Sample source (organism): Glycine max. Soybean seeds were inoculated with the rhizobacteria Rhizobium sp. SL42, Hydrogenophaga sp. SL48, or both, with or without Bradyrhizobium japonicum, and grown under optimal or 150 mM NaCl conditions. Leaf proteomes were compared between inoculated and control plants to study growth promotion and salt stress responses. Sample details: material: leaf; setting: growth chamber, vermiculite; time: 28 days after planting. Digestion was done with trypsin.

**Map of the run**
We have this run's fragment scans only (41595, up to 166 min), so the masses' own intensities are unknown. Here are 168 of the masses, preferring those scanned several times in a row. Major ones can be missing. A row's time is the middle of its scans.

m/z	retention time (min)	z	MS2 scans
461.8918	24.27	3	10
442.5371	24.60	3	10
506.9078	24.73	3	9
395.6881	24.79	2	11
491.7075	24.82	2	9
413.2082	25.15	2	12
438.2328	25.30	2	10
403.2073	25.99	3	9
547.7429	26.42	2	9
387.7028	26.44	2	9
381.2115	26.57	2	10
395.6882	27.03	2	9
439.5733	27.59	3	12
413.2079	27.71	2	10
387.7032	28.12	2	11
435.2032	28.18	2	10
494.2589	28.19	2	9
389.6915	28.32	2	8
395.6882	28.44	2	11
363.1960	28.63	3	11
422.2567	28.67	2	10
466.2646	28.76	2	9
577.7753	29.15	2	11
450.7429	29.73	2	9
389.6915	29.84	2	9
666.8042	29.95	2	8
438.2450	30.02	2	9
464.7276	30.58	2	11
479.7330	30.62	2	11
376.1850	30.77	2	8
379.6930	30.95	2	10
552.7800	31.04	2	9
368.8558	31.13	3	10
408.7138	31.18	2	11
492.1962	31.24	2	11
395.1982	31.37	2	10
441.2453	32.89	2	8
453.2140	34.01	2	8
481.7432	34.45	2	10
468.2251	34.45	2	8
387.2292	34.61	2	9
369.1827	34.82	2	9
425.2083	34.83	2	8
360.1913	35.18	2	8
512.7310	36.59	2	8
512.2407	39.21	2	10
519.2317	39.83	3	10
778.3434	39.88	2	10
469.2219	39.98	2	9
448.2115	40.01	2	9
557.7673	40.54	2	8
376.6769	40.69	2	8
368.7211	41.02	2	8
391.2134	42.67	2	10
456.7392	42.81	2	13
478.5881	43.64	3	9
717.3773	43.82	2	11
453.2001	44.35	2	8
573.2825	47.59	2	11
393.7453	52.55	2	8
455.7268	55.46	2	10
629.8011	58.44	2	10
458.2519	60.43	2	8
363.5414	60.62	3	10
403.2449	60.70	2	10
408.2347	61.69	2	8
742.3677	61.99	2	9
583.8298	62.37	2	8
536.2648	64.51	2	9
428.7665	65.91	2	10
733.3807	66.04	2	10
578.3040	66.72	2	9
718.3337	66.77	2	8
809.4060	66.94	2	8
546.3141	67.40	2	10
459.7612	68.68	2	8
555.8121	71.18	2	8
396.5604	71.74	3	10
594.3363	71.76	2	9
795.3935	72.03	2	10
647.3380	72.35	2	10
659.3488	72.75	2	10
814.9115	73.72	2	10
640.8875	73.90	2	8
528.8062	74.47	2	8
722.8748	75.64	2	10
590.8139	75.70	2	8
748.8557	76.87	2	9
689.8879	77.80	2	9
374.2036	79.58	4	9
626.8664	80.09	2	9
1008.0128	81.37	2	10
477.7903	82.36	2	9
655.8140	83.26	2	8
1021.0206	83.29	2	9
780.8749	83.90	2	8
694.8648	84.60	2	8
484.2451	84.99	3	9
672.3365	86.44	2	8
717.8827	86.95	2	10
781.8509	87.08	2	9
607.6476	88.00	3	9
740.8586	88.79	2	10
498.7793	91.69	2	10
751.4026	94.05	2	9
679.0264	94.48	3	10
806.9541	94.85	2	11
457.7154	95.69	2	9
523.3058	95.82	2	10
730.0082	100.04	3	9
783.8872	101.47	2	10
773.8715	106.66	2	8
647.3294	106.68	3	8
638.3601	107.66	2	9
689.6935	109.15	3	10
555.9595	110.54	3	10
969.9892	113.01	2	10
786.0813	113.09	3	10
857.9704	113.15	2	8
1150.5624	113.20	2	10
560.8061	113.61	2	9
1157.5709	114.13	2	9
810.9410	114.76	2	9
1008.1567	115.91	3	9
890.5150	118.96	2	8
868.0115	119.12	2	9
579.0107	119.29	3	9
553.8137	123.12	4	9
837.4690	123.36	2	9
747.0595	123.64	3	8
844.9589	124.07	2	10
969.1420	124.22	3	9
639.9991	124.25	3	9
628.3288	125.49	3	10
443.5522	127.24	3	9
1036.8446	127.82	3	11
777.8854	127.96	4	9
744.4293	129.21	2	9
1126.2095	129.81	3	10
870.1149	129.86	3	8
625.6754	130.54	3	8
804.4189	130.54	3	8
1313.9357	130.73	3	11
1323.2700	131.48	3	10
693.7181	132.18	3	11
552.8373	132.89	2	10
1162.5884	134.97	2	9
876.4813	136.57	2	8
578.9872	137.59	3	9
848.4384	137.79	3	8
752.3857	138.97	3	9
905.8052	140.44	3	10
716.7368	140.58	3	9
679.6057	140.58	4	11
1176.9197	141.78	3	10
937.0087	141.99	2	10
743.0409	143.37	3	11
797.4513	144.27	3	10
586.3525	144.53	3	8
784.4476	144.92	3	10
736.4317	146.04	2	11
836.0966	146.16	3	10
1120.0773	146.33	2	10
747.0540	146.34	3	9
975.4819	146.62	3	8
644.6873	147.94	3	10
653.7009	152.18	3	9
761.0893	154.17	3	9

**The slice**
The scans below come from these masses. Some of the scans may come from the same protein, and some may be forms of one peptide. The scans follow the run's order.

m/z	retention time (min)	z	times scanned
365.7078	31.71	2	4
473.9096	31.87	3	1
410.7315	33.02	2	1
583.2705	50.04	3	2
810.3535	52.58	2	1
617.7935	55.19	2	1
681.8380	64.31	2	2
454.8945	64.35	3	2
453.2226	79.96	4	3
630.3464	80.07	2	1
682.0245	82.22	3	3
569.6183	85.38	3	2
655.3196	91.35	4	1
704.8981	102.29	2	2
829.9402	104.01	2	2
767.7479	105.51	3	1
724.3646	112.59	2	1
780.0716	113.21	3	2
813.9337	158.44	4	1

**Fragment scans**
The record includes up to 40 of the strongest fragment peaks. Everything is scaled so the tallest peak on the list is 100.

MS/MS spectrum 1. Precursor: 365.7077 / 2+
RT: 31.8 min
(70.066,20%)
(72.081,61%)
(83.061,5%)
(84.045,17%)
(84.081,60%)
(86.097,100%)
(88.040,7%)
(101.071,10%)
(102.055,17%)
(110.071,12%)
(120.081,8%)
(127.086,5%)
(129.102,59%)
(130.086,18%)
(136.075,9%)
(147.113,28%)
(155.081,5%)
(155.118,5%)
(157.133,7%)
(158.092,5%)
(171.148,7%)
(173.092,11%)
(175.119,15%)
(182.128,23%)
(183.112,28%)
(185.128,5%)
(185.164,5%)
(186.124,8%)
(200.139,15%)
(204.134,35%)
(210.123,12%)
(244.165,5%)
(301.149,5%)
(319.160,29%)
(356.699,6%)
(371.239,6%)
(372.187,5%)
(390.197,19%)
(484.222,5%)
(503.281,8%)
Peaks accounted for: immonium K-NH3 = 84.081 | immonium L/I = 86.097 | immonium D = 88.040 | y1-H2O = 129.102 | y1-NH3 = 130.086 | y1 = 147.113 | y2-H2O = 186.124 | a2 = 200.139 | y2 = 204.134 | b2-H2O = 210.123 | prec-H2O++ = 356.699 | y4-H2O = 372.187 | y4 = 390.197 | y5 = 503.281
Proposed peptide: INIDAGK 0.80; alternatively none of these 0.20

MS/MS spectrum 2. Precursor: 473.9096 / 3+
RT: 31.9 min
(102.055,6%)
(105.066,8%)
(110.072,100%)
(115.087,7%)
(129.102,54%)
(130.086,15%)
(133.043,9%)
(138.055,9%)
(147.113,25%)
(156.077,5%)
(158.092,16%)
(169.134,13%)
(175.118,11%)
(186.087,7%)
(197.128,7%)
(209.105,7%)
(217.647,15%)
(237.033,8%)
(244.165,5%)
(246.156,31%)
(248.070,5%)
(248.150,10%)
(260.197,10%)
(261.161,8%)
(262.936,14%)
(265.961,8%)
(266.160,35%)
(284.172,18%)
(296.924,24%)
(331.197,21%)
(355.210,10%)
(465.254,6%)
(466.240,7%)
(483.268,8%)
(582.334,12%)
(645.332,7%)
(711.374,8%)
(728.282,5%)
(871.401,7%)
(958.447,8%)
Peaks accounted for: immonium E = 102.055 | immonium H = 110.072 | y1-H2O = 129.102 | y1-NH3 = 130.086 | immonium C(cam) = 133.043 | y1 = 147.113 | int PV-CO = 169.134 | int PV = 197.128 | int AH = 209.105 | int SC[+57.0215] = 248.070 | b2-H2O = 248.150 | b2 = 266.160 | y2 = 284.172 | y3 = 355.210 | y4-H2O = 465.254 | y4-NH3 = 466.240 | y4 = 483.268 | y5 = 582.334 | y6 = 711.374 | y7 = 871.401 | y8 = 958.447
Proposed peptide: HKPVSC[+57.0215]EVQAHK 0.99
Source protein: peptidylprolyl isomerase (LOC100499966, A0A0R0FW30)

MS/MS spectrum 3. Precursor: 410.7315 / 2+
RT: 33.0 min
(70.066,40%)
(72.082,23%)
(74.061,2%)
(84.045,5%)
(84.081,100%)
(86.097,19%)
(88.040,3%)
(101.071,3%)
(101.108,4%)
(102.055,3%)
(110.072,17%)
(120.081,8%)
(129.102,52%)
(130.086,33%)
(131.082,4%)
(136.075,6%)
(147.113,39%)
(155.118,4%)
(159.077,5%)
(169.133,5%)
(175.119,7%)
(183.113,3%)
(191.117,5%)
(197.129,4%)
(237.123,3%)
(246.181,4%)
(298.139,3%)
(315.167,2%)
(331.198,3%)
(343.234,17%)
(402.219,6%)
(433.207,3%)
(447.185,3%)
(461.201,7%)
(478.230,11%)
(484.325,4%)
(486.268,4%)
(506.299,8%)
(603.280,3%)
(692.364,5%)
Peaks accounted for: immonium P = 70.066 | immonium V = 72.082 | immonium K-NH3 = 84.081 | immonium D = 88.040 | a1 = 101.108 | y1-H2O = 129.102 | y1-NH3 = 130.086 | immonium Y = 136.075 | y1 = 147.113 | int PV-CO = 169.133 | b2-NH3 = 183.113 | int PV = 197.129 | y2 = 246.181 | b3-NH3 = 298.139 | b3 = 315.167 | y3 = 343.234 | prec-NH3++ = 402.219 | int ADYP = 447.185 | b4-NH3 = 461.201 | b4 = 478.230 | y4 = 506.299 | y6 = 692.364
Proposed peptide: KADYPVK 0.99
Source protein: MD-2-related lipid-recognition domain-containing protein (LOC100500058, C6SZX0)

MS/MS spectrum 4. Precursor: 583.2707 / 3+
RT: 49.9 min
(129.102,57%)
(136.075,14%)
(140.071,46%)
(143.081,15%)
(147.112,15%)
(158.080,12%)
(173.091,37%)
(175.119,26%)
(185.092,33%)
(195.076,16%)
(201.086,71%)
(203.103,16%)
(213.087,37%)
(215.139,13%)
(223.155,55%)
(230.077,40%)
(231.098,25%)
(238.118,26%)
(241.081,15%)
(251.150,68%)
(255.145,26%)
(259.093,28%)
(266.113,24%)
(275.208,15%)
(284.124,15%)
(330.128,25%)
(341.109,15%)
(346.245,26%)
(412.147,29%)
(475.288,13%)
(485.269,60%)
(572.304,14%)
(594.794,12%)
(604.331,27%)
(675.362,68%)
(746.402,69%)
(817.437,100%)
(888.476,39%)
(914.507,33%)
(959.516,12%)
Peaks accounted for: y1-H2O = 129.102 | y1 = 147.112 | a2 = 203.103 | b2-H2O = 213.087 | int GGD = 230.077 | b2 = 231.098 | y2 = 275.208 | b3-H2O = 284.124 | int AEE = 330.128 | y3 = 346.245 | y4 = 475.288 | y13++ = 594.794 | y5 = 604.331 | y6 = 675.362 | y7 = 746.402 | y8 = 817.437 | y9 = 888.476 | y10 = 959.516
Proposed peptide: ETAEEGGDAAAAAEEAKK 0.99
Source protein: 40S ribosomal protein S8 (LOC100794937, I1JM69)

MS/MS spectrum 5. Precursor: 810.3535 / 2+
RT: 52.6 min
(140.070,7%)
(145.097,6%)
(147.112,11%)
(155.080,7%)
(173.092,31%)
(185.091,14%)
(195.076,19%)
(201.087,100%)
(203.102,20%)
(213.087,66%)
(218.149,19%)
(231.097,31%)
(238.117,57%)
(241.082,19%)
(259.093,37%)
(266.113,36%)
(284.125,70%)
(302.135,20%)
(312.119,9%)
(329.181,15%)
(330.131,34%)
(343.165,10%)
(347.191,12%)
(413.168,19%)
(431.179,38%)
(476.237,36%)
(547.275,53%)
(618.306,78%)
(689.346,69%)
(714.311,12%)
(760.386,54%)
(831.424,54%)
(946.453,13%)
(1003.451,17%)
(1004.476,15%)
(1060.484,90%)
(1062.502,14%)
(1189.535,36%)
Relative to scan 4, this peptide measures about 128.10 Da lighter. The peaks in common include scan 4's b2 and y1. Shifted by that mass: that scan's y3 to 218.149 (y2 here), y4 to 347.191 (y3 here), y5 to 476.237 (y4 here), y6 to 547.275 (y5 here), y7 to 618.306 (y6 here).
Peaks accounted for: int TA-CO = 145.097 | y1 = 147.112 | int TA-H2O = 155.080 | int TA = 173.092 | int AE = 201.087 | a2 = 203.102 | b2-H2O = 213.087 | y2 = 218.149 | b2 = 231.097 | int EE-H2O = 241.082 | int EE = 259.093 | b3-H2O = 284.125 | b3 = 302.135 | int AEE-H2O = 312.119 | y3-H2O = 329.181 | int AEE = 330.131 | y3 = 347.191 | b4-H2O = 413.168 | b4 = 431.179 | y4 = 476.237 | y5 = 547.275 | y6 = 618.306 | y7 = 689.346 | y8 = 760.386 | y9 = 831.424 | y10 = 946.453 | y11 = 1003.451 | y12 = 1060.484 | y13 = 1189.535
Proposed peptide: ETAEEGGDAAAAAEEAK 0.99
Source protein: 40S ribosomal protein S8 (LOC100794937, I1JM69)

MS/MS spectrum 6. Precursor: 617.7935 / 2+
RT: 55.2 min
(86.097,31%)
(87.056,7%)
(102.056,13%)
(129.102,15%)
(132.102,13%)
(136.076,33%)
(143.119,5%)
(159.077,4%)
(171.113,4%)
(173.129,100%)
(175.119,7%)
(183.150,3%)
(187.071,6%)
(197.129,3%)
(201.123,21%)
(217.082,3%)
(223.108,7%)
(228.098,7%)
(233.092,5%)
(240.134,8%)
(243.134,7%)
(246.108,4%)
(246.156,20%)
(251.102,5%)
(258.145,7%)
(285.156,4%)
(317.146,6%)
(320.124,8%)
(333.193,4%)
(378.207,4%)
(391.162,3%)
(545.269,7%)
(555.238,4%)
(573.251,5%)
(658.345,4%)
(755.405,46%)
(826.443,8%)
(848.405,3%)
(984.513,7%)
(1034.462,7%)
Peaks accounted for: immonium L/I = 86.097 | immonium N = 87.056 | immonium E = 102.056 | y1 = 132.102 | int LG-CO = 143.119 | int GE-CO = 159.077 | int LG = 171.113 | a2 = 173.129 | int GE = 187.071 | b2 = 201.123 | int SE = 217.082 | b3-H2O = 240.134 | y2-H2O = 243.134 | b3 = 258.145 | y5-H2O = 573.251 | y7 = 848.405 | y9 = 1034.462
Proposed peptide: SLGEEKENSEL 0.90
Source protein: a variant or close relative of peptidylprolyl isomerase (LOC100499966, A0A0R0FW30)
Likely co-fragmented peptide: YSSAAPLSPDAR [z=2] - y1 = 175.119 | y2 = 246.156 | b2 = 251.102 | y5 = 545.269 | y7 = 755.405 | y8 = 826.443 | y10 = 984.513

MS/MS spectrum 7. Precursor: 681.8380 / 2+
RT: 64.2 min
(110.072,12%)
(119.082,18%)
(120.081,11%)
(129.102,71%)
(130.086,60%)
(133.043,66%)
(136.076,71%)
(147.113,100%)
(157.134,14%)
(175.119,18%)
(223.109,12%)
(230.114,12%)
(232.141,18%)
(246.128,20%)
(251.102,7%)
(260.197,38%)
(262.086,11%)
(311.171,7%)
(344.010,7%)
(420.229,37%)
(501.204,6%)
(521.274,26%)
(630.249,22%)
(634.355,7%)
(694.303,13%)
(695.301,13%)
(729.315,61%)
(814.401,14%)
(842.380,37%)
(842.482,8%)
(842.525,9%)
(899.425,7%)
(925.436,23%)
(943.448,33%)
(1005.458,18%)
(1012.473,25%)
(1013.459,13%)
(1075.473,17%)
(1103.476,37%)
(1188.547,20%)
Peaks accounted for: y1-H2O = 129.102 | y1-NH3 = 130.086 | immonium C(cam) = 133.043 | y1 = 147.113 | y2 = 260.197 | int TC[+57.0215] = 262.086 | y3 = 420.229 | b4 = 501.204 | y4 = 521.274 | b5 = 630.249 | y5 = 634.355 | b6 = 729.315 | b8-H2O = 925.436 | b8 = 943.448 | b9 = 1103.476
Proposed peptide: NDRDEVLTC[+57.0215]IK 0.99
Source protein: MD-2-related lipid-recognition domain-containing protein (LOC100500058, C6SZX0)

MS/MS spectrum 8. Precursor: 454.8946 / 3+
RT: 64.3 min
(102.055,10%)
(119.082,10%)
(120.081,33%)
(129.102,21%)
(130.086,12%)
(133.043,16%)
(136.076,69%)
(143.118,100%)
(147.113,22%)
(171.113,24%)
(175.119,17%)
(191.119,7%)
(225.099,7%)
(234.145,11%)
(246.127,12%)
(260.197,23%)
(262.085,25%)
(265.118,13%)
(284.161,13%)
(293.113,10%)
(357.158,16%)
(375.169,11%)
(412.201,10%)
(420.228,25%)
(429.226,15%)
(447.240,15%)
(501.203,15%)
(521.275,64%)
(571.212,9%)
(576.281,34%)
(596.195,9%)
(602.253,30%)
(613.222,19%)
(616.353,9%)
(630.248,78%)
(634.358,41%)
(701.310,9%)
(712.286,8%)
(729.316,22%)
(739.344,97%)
Same neutral mass as scan 7, at another charge and at about the same time. The peaks in common include scan 7's b4, b5, b6, y1, y2, y3, y4 and y5.
Peaks accounted for: immonium E = 102.055 | y1-H2O = 129.102 | y1-NH3 = 130.086 | immonium C(cam) = 133.043 | y1 = 147.113 | y2 = 260.197 | int LTC[+57.0215]-H2O = 357.158 | int LTC[+57.0215] = 375.169 | y3 = 420.228 | b4 = 501.203 | y4 = 521.275 | a5 = 602.253 | b5-NH3 = 613.222 | y5-H2O = 616.353 | b5 = 630.248 | y5 = 634.358 | b6-NH3 = 712.286 | b6 = 729.316
Proposed peptide: NDRDEVLTC[+57.0215]IK 0.99
Source protein: MD-2-related lipid-recognition domain-containing protein (LOC100500058, C6SZX0)

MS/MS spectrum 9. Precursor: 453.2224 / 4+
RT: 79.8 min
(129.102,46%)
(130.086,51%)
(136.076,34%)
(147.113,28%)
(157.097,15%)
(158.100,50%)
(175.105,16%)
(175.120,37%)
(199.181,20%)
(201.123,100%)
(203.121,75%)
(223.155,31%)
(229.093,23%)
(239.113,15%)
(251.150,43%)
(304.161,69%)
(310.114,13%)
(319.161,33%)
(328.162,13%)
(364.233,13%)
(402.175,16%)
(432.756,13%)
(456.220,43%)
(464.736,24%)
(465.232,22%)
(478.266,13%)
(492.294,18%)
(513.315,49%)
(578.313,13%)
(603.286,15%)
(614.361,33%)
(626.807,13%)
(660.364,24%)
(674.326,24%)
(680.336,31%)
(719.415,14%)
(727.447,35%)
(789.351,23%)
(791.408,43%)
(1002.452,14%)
Peaks accounted for: y1-H2O = 129.102 | y1-NH3 = 130.086 | y1 = 147.113 | a2 = 203.121 | int HGD = 310.114 | y3 = 319.161 | int VNN = 328.162 | y4 = 456.220 | y5 = 603.286 | y11++ = 626.807 | y6 = 674.326 | y7 = 789.351
Proposed peptide: MVNNVHLNVDAFHGDK 0.99
Source protein: Ricin B lectin domain-containing protein (LOC100783843, I1N859)

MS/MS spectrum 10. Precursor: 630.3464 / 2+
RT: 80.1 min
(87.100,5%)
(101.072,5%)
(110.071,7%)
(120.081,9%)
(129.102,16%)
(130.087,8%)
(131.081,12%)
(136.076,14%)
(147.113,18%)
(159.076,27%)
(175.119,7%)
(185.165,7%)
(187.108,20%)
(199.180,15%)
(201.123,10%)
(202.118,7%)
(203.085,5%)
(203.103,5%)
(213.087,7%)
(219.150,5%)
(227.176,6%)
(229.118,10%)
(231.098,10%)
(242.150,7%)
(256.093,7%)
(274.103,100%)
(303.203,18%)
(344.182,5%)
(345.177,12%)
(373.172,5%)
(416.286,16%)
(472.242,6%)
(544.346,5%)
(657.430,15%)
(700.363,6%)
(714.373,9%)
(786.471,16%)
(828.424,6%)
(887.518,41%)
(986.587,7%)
Peaks accounted for: immonium Q = 101.072 | y1-H2O = 129.102 | y1-NH3 = 130.087 | a2 = 131.081 | y1 = 147.113 | b2 = 159.076 | int VT = 201.123 | int TE-CO = 203.103 | int TE-H2O = 213.087 | int TE = 231.098 | int LQ = 242.150 | b3-H2O = 256.093 | b3 = 274.103 | y3 = 303.203 | int TEL = 344.182 | a4 = 345.177 | b4 = 373.172 | y4 = 416.286 | int TELQ = 472.242 | y5 = 544.346 | y6 = 657.430 | y7 = 786.471 | y8 = 887.518 | y9 = 986.587
Proposed peptide: TGDVTELQIGVK 0.99
Source protein: peptidylprolyl isomerase (LOC100499966, A0A0R0FW30)

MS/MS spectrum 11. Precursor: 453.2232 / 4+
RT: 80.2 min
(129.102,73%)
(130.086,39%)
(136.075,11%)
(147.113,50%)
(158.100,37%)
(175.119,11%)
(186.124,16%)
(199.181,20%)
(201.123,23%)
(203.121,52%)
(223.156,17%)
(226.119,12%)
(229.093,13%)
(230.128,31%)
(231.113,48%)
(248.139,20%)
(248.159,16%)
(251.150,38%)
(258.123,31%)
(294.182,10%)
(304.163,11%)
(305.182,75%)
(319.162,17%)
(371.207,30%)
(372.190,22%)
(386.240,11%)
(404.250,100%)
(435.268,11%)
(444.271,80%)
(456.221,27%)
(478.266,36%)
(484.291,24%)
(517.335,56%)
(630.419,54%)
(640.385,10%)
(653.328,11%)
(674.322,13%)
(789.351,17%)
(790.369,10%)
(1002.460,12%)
Same precursor as scan 9 and at about the same time. Recurring here: scan 9's y1, y3, y4, y6 and y7.
Peaks accounted for: y1-H2O = 129.102 | y1-NH3 = 130.086 | y1 = 147.113 | a2 = 203.121 | b2 = 231.113 | y3 = 319.162 | y4 = 456.221 | y6 = 674.322 | y7 = 789.351 | y14++ = 790.369 | y9 = 1002.460
Proposed peptide: MVNNVHLNVDAFHGDK 0.90
Source protein: Ricin B lectin domain-containing protein (LOC100783843, I1N859)

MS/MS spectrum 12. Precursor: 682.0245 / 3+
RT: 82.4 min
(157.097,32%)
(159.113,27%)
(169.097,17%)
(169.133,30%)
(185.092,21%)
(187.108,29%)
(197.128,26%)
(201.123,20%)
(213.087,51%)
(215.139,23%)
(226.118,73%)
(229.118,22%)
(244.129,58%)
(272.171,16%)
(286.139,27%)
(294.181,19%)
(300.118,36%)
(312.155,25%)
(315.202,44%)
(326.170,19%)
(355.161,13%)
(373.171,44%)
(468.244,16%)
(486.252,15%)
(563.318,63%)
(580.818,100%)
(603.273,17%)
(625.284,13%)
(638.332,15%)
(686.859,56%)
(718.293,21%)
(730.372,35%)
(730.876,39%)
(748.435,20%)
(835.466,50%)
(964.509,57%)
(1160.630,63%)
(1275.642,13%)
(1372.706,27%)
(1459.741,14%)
Peaks accounted for: int GV = 157.097 | a2 = 159.113 | b2-H2O = 169.097 | int PV-CO = 169.133 | int SP = 185.092 | b2 = 187.108 | int PV = 197.128 | int IS = 201.123 | int PD = 213.087 | b3-H2O = 226.118 | int VE = 229.118 | b3 = 244.129 | int GVE = 286.139 | y2 = 294.181 | int SPD = 300.118 | int DPV = 312.155 | int PVE = 326.170 | int SGVE = 373.171 | y5 = 563.318 | y11++ = 580.818 | int PDPVES = 625.284 | y12++ = 638.332 | y13++ = 686.859 | y14++ = 730.372 | y14++ isotope = 730.876 | y7 = 748.435 | y8 = 835.466 | y9 = 964.509 | y11 = 1160.630 | y13 = 1372.706 | y14 = 1459.741
Proposed peptide: VSGVEISPDPVESGKPATFK 0.99
Source protein: MD-2-related lipid-recognition domain-containing protein (LOC100500058, C6SZX0)

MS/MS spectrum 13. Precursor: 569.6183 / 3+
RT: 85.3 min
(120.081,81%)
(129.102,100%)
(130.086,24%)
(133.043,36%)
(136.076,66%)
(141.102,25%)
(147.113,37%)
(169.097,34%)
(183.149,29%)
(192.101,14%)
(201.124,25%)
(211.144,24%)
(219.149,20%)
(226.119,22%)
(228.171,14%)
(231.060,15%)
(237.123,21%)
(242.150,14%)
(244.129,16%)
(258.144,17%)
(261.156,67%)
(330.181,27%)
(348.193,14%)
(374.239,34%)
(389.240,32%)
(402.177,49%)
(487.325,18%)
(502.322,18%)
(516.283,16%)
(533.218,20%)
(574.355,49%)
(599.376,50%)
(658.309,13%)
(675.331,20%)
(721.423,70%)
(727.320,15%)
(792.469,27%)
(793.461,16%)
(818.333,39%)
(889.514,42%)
Peaks accounted for: immonium F = 120.081 | y1-H2O = 129.102 | y1-NH3 = 130.086 | immonium C(cam) = 133.043 | int PA-CO = 141.102 | y1 = 147.113 | int PA = 169.097 | int SL = 201.124 | b2-NH3 = 211.144 | b2 = 228.171 | y2-NH3 = 244.129 | y2 = 261.156 | int FSL-H2O = 330.181 | int FSL = 348.193 | y3 = 374.239 | y4 = 487.325 | int PAFSL = 516.283 | y5 = 574.355 | b6 = 658.309 | y6 = 721.423 | y7 = 792.469 | b7 = 818.333 | y8 = 889.514
Proposed peptide: VKDEEGC[+57.0215]PAFSLINK 0.99
Source protein: Ricin B lectin domain-containing protein (LOC100783843, I1N859)

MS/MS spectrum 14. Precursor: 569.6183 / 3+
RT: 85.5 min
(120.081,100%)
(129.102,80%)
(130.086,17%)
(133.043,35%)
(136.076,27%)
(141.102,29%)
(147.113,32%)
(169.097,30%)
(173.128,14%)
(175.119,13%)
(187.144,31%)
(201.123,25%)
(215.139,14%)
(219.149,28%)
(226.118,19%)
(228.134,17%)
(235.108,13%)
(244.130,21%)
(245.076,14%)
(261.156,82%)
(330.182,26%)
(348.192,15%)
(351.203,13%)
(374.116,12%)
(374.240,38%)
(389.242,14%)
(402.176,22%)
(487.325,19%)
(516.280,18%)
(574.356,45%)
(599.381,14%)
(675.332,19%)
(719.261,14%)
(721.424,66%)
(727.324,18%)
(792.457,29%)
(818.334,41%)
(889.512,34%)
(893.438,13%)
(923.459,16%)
Same precursor as scan 13 and at about the same time. The peaks in common include that scan's y1, y2, y3, y4, y5, y6, y7 and y8.
Peaks accounted for: immonium F = 120.081 | y1-H2O = 129.102 | y1-NH3 = 130.086 | immonium C(cam) = 133.043 | int PA-CO = 141.102 | y1 = 147.113 | int PA = 169.097 | int SL-CO = 173.128 | int SL = 201.123 | int IN = 228.134 | int FS = 235.108 | y2-NH3 = 244.130 | int DE = 245.076 | y2 = 261.156 | int FSL-H2O = 330.182 | int FSL = 348.192 | int DEE = 374.116 | y3 = 374.240 | y4 = 487.325 | int PAFSL = 516.280 | y5 = 574.356 | y6 = 721.424 | y7 = 792.457 | b7 = 818.334 | y8 = 889.512
Proposed peptide: VKDEEGC[+57.0215]PAFSLINK 0.99
Source protein: Ricin B lectin domain-containing protein (LOC100783843, I1N859)

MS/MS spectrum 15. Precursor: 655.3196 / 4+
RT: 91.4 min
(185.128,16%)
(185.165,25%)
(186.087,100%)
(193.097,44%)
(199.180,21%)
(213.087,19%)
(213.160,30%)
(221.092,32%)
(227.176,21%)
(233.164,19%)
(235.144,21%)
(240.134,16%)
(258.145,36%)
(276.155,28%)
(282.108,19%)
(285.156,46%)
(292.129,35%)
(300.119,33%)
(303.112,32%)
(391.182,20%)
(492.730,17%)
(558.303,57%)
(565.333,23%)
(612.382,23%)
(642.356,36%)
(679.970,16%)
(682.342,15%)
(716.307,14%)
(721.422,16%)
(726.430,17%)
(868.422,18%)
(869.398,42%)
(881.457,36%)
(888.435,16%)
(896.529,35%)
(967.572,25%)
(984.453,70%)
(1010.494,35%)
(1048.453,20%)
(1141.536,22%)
Peaks accounted for: b2 = 186.087 | y2-H2O = 258.145 | y2 = 276.155 | int PSD-H2O = 282.108 | b3 = 285.156 | int PSD = 300.119 | y3 = 391.182 | b6-NH3 = 565.333 | y5 = 682.342 | y6 = 868.422 | y13++ = 869.398
Proposed peptide: GQVILAPSDPTNEYQHWYKDEK 0.90
Source protein: Ricin B lectin domain-containing protein (LOC100783843, I1N859)

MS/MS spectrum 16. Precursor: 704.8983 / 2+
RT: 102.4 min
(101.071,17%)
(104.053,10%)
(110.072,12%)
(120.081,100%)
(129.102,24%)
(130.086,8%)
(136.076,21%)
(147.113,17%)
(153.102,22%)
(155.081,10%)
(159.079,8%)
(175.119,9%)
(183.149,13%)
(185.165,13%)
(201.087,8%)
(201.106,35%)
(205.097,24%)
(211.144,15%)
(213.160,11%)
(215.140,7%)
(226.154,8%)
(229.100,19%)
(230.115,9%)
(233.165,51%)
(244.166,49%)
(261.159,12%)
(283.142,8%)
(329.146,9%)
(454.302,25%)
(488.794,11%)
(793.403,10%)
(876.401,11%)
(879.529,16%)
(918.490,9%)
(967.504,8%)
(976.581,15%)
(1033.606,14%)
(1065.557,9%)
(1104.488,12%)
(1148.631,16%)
Peaks accounted for: immonium F = 120.081 | y1-H2O = 129.102 | y1-NH3 = 130.086 | y1 = 147.113 | int GP = 155.081 | int LP-CO = 183.149 | int LP = 211.144 | y2-H2O = 226.154 | a2 = 233.165 | y2 = 244.166 | b2 = 261.159 | y4 = 454.302 | y9++ = 488.794 | y8 = 879.529 | y9 = 976.581 | y10 = 1033.606 | y11 = 1148.631
Proposed peptide: LFDGPPTNLPLPK 0.99
Source protein: MICOS complex subunit MIC10 (LOC100783683, K7KMB3)

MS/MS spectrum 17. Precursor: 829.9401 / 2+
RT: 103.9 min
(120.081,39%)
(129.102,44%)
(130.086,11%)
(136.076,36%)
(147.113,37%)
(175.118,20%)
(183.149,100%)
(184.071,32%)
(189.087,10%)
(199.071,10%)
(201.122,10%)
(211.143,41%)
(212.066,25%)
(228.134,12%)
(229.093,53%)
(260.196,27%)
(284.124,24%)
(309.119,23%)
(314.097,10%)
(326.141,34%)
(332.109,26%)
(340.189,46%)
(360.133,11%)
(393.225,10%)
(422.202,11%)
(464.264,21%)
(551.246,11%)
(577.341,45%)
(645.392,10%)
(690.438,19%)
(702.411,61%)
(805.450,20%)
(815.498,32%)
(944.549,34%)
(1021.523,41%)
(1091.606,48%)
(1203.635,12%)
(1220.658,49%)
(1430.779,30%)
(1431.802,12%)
Peaks accounted for: immonium F = 120.081 | y1-H2O = 129.102 | y1-NH3 = 130.086 | y1 = 147.113 | int PI-CO = 183.149 | int PI = 211.143 | b2-NH3 = 212.066 | int QV = 228.134 | b2 = 229.093 | y2 = 260.196 | b3-NH3 = 309.119 | b3 = 326.141 | int PIE = 340.189 | b4-NH3 = 422.202 | y9-NH3++ = 464.264 | b5-NH3 = 551.246 | y6 = 645.392 | y7 = 702.411 | y8 = 815.498 | y9 = 944.549 | y10 = 1091.606 | y11-NH3 = 1203.635 | y11 = 1220.658 | y13 = 1430.779
Proposed peptide: NNPIEFELGTGQVIK 0.99
Source protein: peptidylprolyl isomerase (LOC100499966, A0A0R0FW30)

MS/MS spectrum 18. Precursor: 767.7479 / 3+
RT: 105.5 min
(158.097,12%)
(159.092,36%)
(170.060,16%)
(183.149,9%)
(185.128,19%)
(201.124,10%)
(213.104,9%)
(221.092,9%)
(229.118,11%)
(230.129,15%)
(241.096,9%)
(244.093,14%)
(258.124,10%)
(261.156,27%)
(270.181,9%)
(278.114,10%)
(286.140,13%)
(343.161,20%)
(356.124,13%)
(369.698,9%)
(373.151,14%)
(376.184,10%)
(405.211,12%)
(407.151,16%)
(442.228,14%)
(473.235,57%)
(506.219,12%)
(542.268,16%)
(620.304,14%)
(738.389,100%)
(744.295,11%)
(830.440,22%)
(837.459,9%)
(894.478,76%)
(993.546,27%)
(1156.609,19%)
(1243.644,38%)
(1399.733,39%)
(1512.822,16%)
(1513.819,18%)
Peaks accounted for: b2 = 185.128 | int EV-CO = 201.124 | int YG = 221.092 | int EV = 229.118 | int GGE = 244.093 | int VIG = 270.181 | int YGG = 278.114 | int GEV = 286.140 | int GGEV = 343.161 | y6++ = 369.698 | b4 = 405.211 | y4 = 542.268 | y6 = 738.389 | y7 = 837.459 | y8 = 894.478 | y9 = 993.546 | y10 = 1156.609 | y11 = 1243.644 | y13 = 1399.733 | y14 = 1512.822 | y14 isotope = 1513.819
Proposed peptide: AIYGGEVVIGVSYVGVPVHTER 0.99
Source protein: MD-2-related lipid-recognition domain-containing protein (LOC100500058, C6SZX0)

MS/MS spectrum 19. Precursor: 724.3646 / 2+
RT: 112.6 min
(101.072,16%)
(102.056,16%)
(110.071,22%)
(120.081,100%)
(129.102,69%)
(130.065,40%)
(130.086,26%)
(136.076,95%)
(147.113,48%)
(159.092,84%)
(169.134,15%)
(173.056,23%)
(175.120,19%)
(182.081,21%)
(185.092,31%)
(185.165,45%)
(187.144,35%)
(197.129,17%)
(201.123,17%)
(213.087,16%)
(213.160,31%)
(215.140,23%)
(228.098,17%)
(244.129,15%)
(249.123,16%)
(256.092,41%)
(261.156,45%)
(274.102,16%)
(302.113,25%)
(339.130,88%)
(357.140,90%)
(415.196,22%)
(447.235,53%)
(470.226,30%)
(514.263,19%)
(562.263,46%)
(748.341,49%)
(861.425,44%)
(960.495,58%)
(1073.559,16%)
Peaks accounted for: y1-H2O = 129.102 | y1-NH3 = 130.086 | y1 = 147.113 | immonium W = 159.092 | b2 = 173.056 | int IV-CO = 185.165 | int TI-CO = 187.144 | int TI-H2O = 197.129 | int IV = 213.160 | int TI = 215.140 | y2-NH3 = 244.129 | b3-H2O = 256.092 | y2 = 261.156 | b3 = 274.102 | int WD = 302.113 | b4-H2O = 357.140 | int LWD = 415.196 | y3 = 447.235 | b5-H2O = 470.226 | int VLWD = 514.263 | y4 = 562.263 | y5 = 748.341 | y6 = 861.425 | y7 = 960.495
Proposed peptide: DGTTIVLWDWNK 0.99
Source protein: Ricin B lectin domain-containing protein (LOC100783843, I1N859)

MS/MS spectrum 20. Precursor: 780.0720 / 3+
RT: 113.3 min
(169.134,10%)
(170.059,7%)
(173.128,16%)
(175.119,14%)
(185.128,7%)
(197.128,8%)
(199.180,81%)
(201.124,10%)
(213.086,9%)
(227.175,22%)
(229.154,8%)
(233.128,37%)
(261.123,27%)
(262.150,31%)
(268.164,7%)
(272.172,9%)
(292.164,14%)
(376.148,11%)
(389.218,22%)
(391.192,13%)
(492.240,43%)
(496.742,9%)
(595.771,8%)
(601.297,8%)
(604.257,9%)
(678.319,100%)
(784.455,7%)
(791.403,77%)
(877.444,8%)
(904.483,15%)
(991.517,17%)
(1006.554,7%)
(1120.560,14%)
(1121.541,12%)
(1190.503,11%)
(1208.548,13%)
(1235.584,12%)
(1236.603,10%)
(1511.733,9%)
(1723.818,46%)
Peaks accounted for: int SI-CO = 173.128 | y1 = 175.119 | a2 = 199.180 | int SI = 201.124 | int PD = 213.086 | b2 = 227.175 | int PY-CO = 233.128 | int PY = 261.123 | y2 = 262.150 | int YK = 292.164 | int PDY = 376.148 | int PYK = 389.218 | y3 = 391.192 | y4 = 492.240 | int PYKPD = 601.297 | int PDYLD = 604.257 | y5 = 678.319 | y6 = 791.403 | y7 = 904.483 | y8 = 991.517 | y9 = 1120.560 | y10 = 1235.584 | y12 = 1511.733 | y14 = 1723.818
Proposed peptide: LIPYKPDYLDESILWTESR 0.99
Source protein: Ricin B lectin domain-containing protein (LOC100783843, I1N859)

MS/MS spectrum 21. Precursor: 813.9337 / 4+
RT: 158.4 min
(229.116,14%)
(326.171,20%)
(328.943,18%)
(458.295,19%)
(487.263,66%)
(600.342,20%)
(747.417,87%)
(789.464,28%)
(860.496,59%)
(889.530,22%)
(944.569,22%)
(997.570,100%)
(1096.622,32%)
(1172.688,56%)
Peaks accounted for: int LD = 229.116 | y4 = 487.263 | y5 = 600.342 | y6 = 747.417 | y7 = 860.496 | y8 = 997.570 | y9 = 1096.622
Proposed peptide: IPTGDTKPNSWTLLDFGDVVVHIFLPSQR 0.60; alternatively none of these 0.40
Source protein: Protein Iojap, chloroplastic (LOC100806910, A0A0R0INC8), if the peptide is right

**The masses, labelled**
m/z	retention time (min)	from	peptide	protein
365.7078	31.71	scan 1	INIDAGK (uncertain)	-
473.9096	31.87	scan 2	HKPVSC[+57.0215]EVQAHK	peptidylprolyl isomerase (A0A0R0FW30)
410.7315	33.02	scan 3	KADYPVK	MD-2-related lipid-recognition domain-containing protein (C6SZX0)
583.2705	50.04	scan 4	ETAEEGGDAAAAAEEAKK	40S ribosomal protein S8 (I1JM69)
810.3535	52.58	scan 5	ETAEEGGDAAAAAEEAK	40S ribosomal protein S8 (I1JM69)
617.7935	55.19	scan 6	SLGEEKENSEL	a variant or close relative of peptidylprolyl isomerase (A0A0R0FW30)
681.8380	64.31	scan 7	NDRDEVLTC[+57.0215]IK	MD-2-related lipid-recognition domain-containing protein (C6SZX0)
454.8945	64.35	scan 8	NDRDEVLTC[+57.0215]IK	MD-2-related lipid-recognition domain-containing protein (C6SZX0)
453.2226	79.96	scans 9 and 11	MVNNVHLNVDAFHGDK	Ricin B lectin domain-containing protein (I1N859)
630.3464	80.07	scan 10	TGDVTELQIGVK	peptidylprolyl isomerase (A0A0R0FW30)
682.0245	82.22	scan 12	VSGVEISPDPVESGKPATFK	MD-2-related lipid-recognition domain-containing protein (C6SZX0)
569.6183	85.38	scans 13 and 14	VKDEEGC[+57.0215]PAFSLINK	Ricin B lectin domain-containing protein (I1N859)
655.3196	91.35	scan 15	GQVILAPSDPTNEYQHWYKDEK	Ricin B lectin domain-containing protein (I1N859)
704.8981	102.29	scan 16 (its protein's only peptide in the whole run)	LFDGPPTNLPLPK	MICOS complex subunit MIC10 (K7KMB3) (rests on one peptide)
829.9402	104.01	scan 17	NNPIEFELGTGQVIK	peptidylprolyl isomerase (A0A0R0FW30)
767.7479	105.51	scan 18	AIYGGEVVIGVSYVGVPVHTER	MD-2-related lipid-recognition domain-containing protein (C6SZX0)
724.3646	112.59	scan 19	DGTTIVLWDWNK	Ricin B lectin domain-containing protein (I1N859)
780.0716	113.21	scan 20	LIPYKPDYLDESILWTESR	Ricin B lectin domain-containing protein (I1N859)
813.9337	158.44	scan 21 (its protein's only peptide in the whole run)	IPTGDTKPNSWTLLDFGDVVVHIFLPSQR (uncertain)	Protein Iojap, chloroplastic (A0A0R0INC8), if the peptide is right (rests on one peptide)

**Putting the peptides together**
- Scans 2, 6, 10 and 17: 4 peptides of peptidylprolyl isomerase (LOC100499966, A0A0R0FW30) or of its close relatives.
- Scans 3, 7, 8, 12 and 18: 4 peptides of MD-2-related lipid-recognition domain-containing protein (LOC100500058, C6SZX0). These scans cover residues 37-63, 71-92 and 133-143 of its 157 residues.
- Scans 4 and 5: 2 peptides of 40S ribosomal protein S8 (LOC100794937, I1JM69). These scans cover residues 133-150 of its 220 residues.
- Scans 9, 11, 13, 14, 15, 19 and 20: 5 peptides of Ricin B lectin domain-containing protein (LOC100783843, I1N859). These scans cover residues 180-201, 206-220, 238-256, 267-282 and 289-300 of its 326 residues.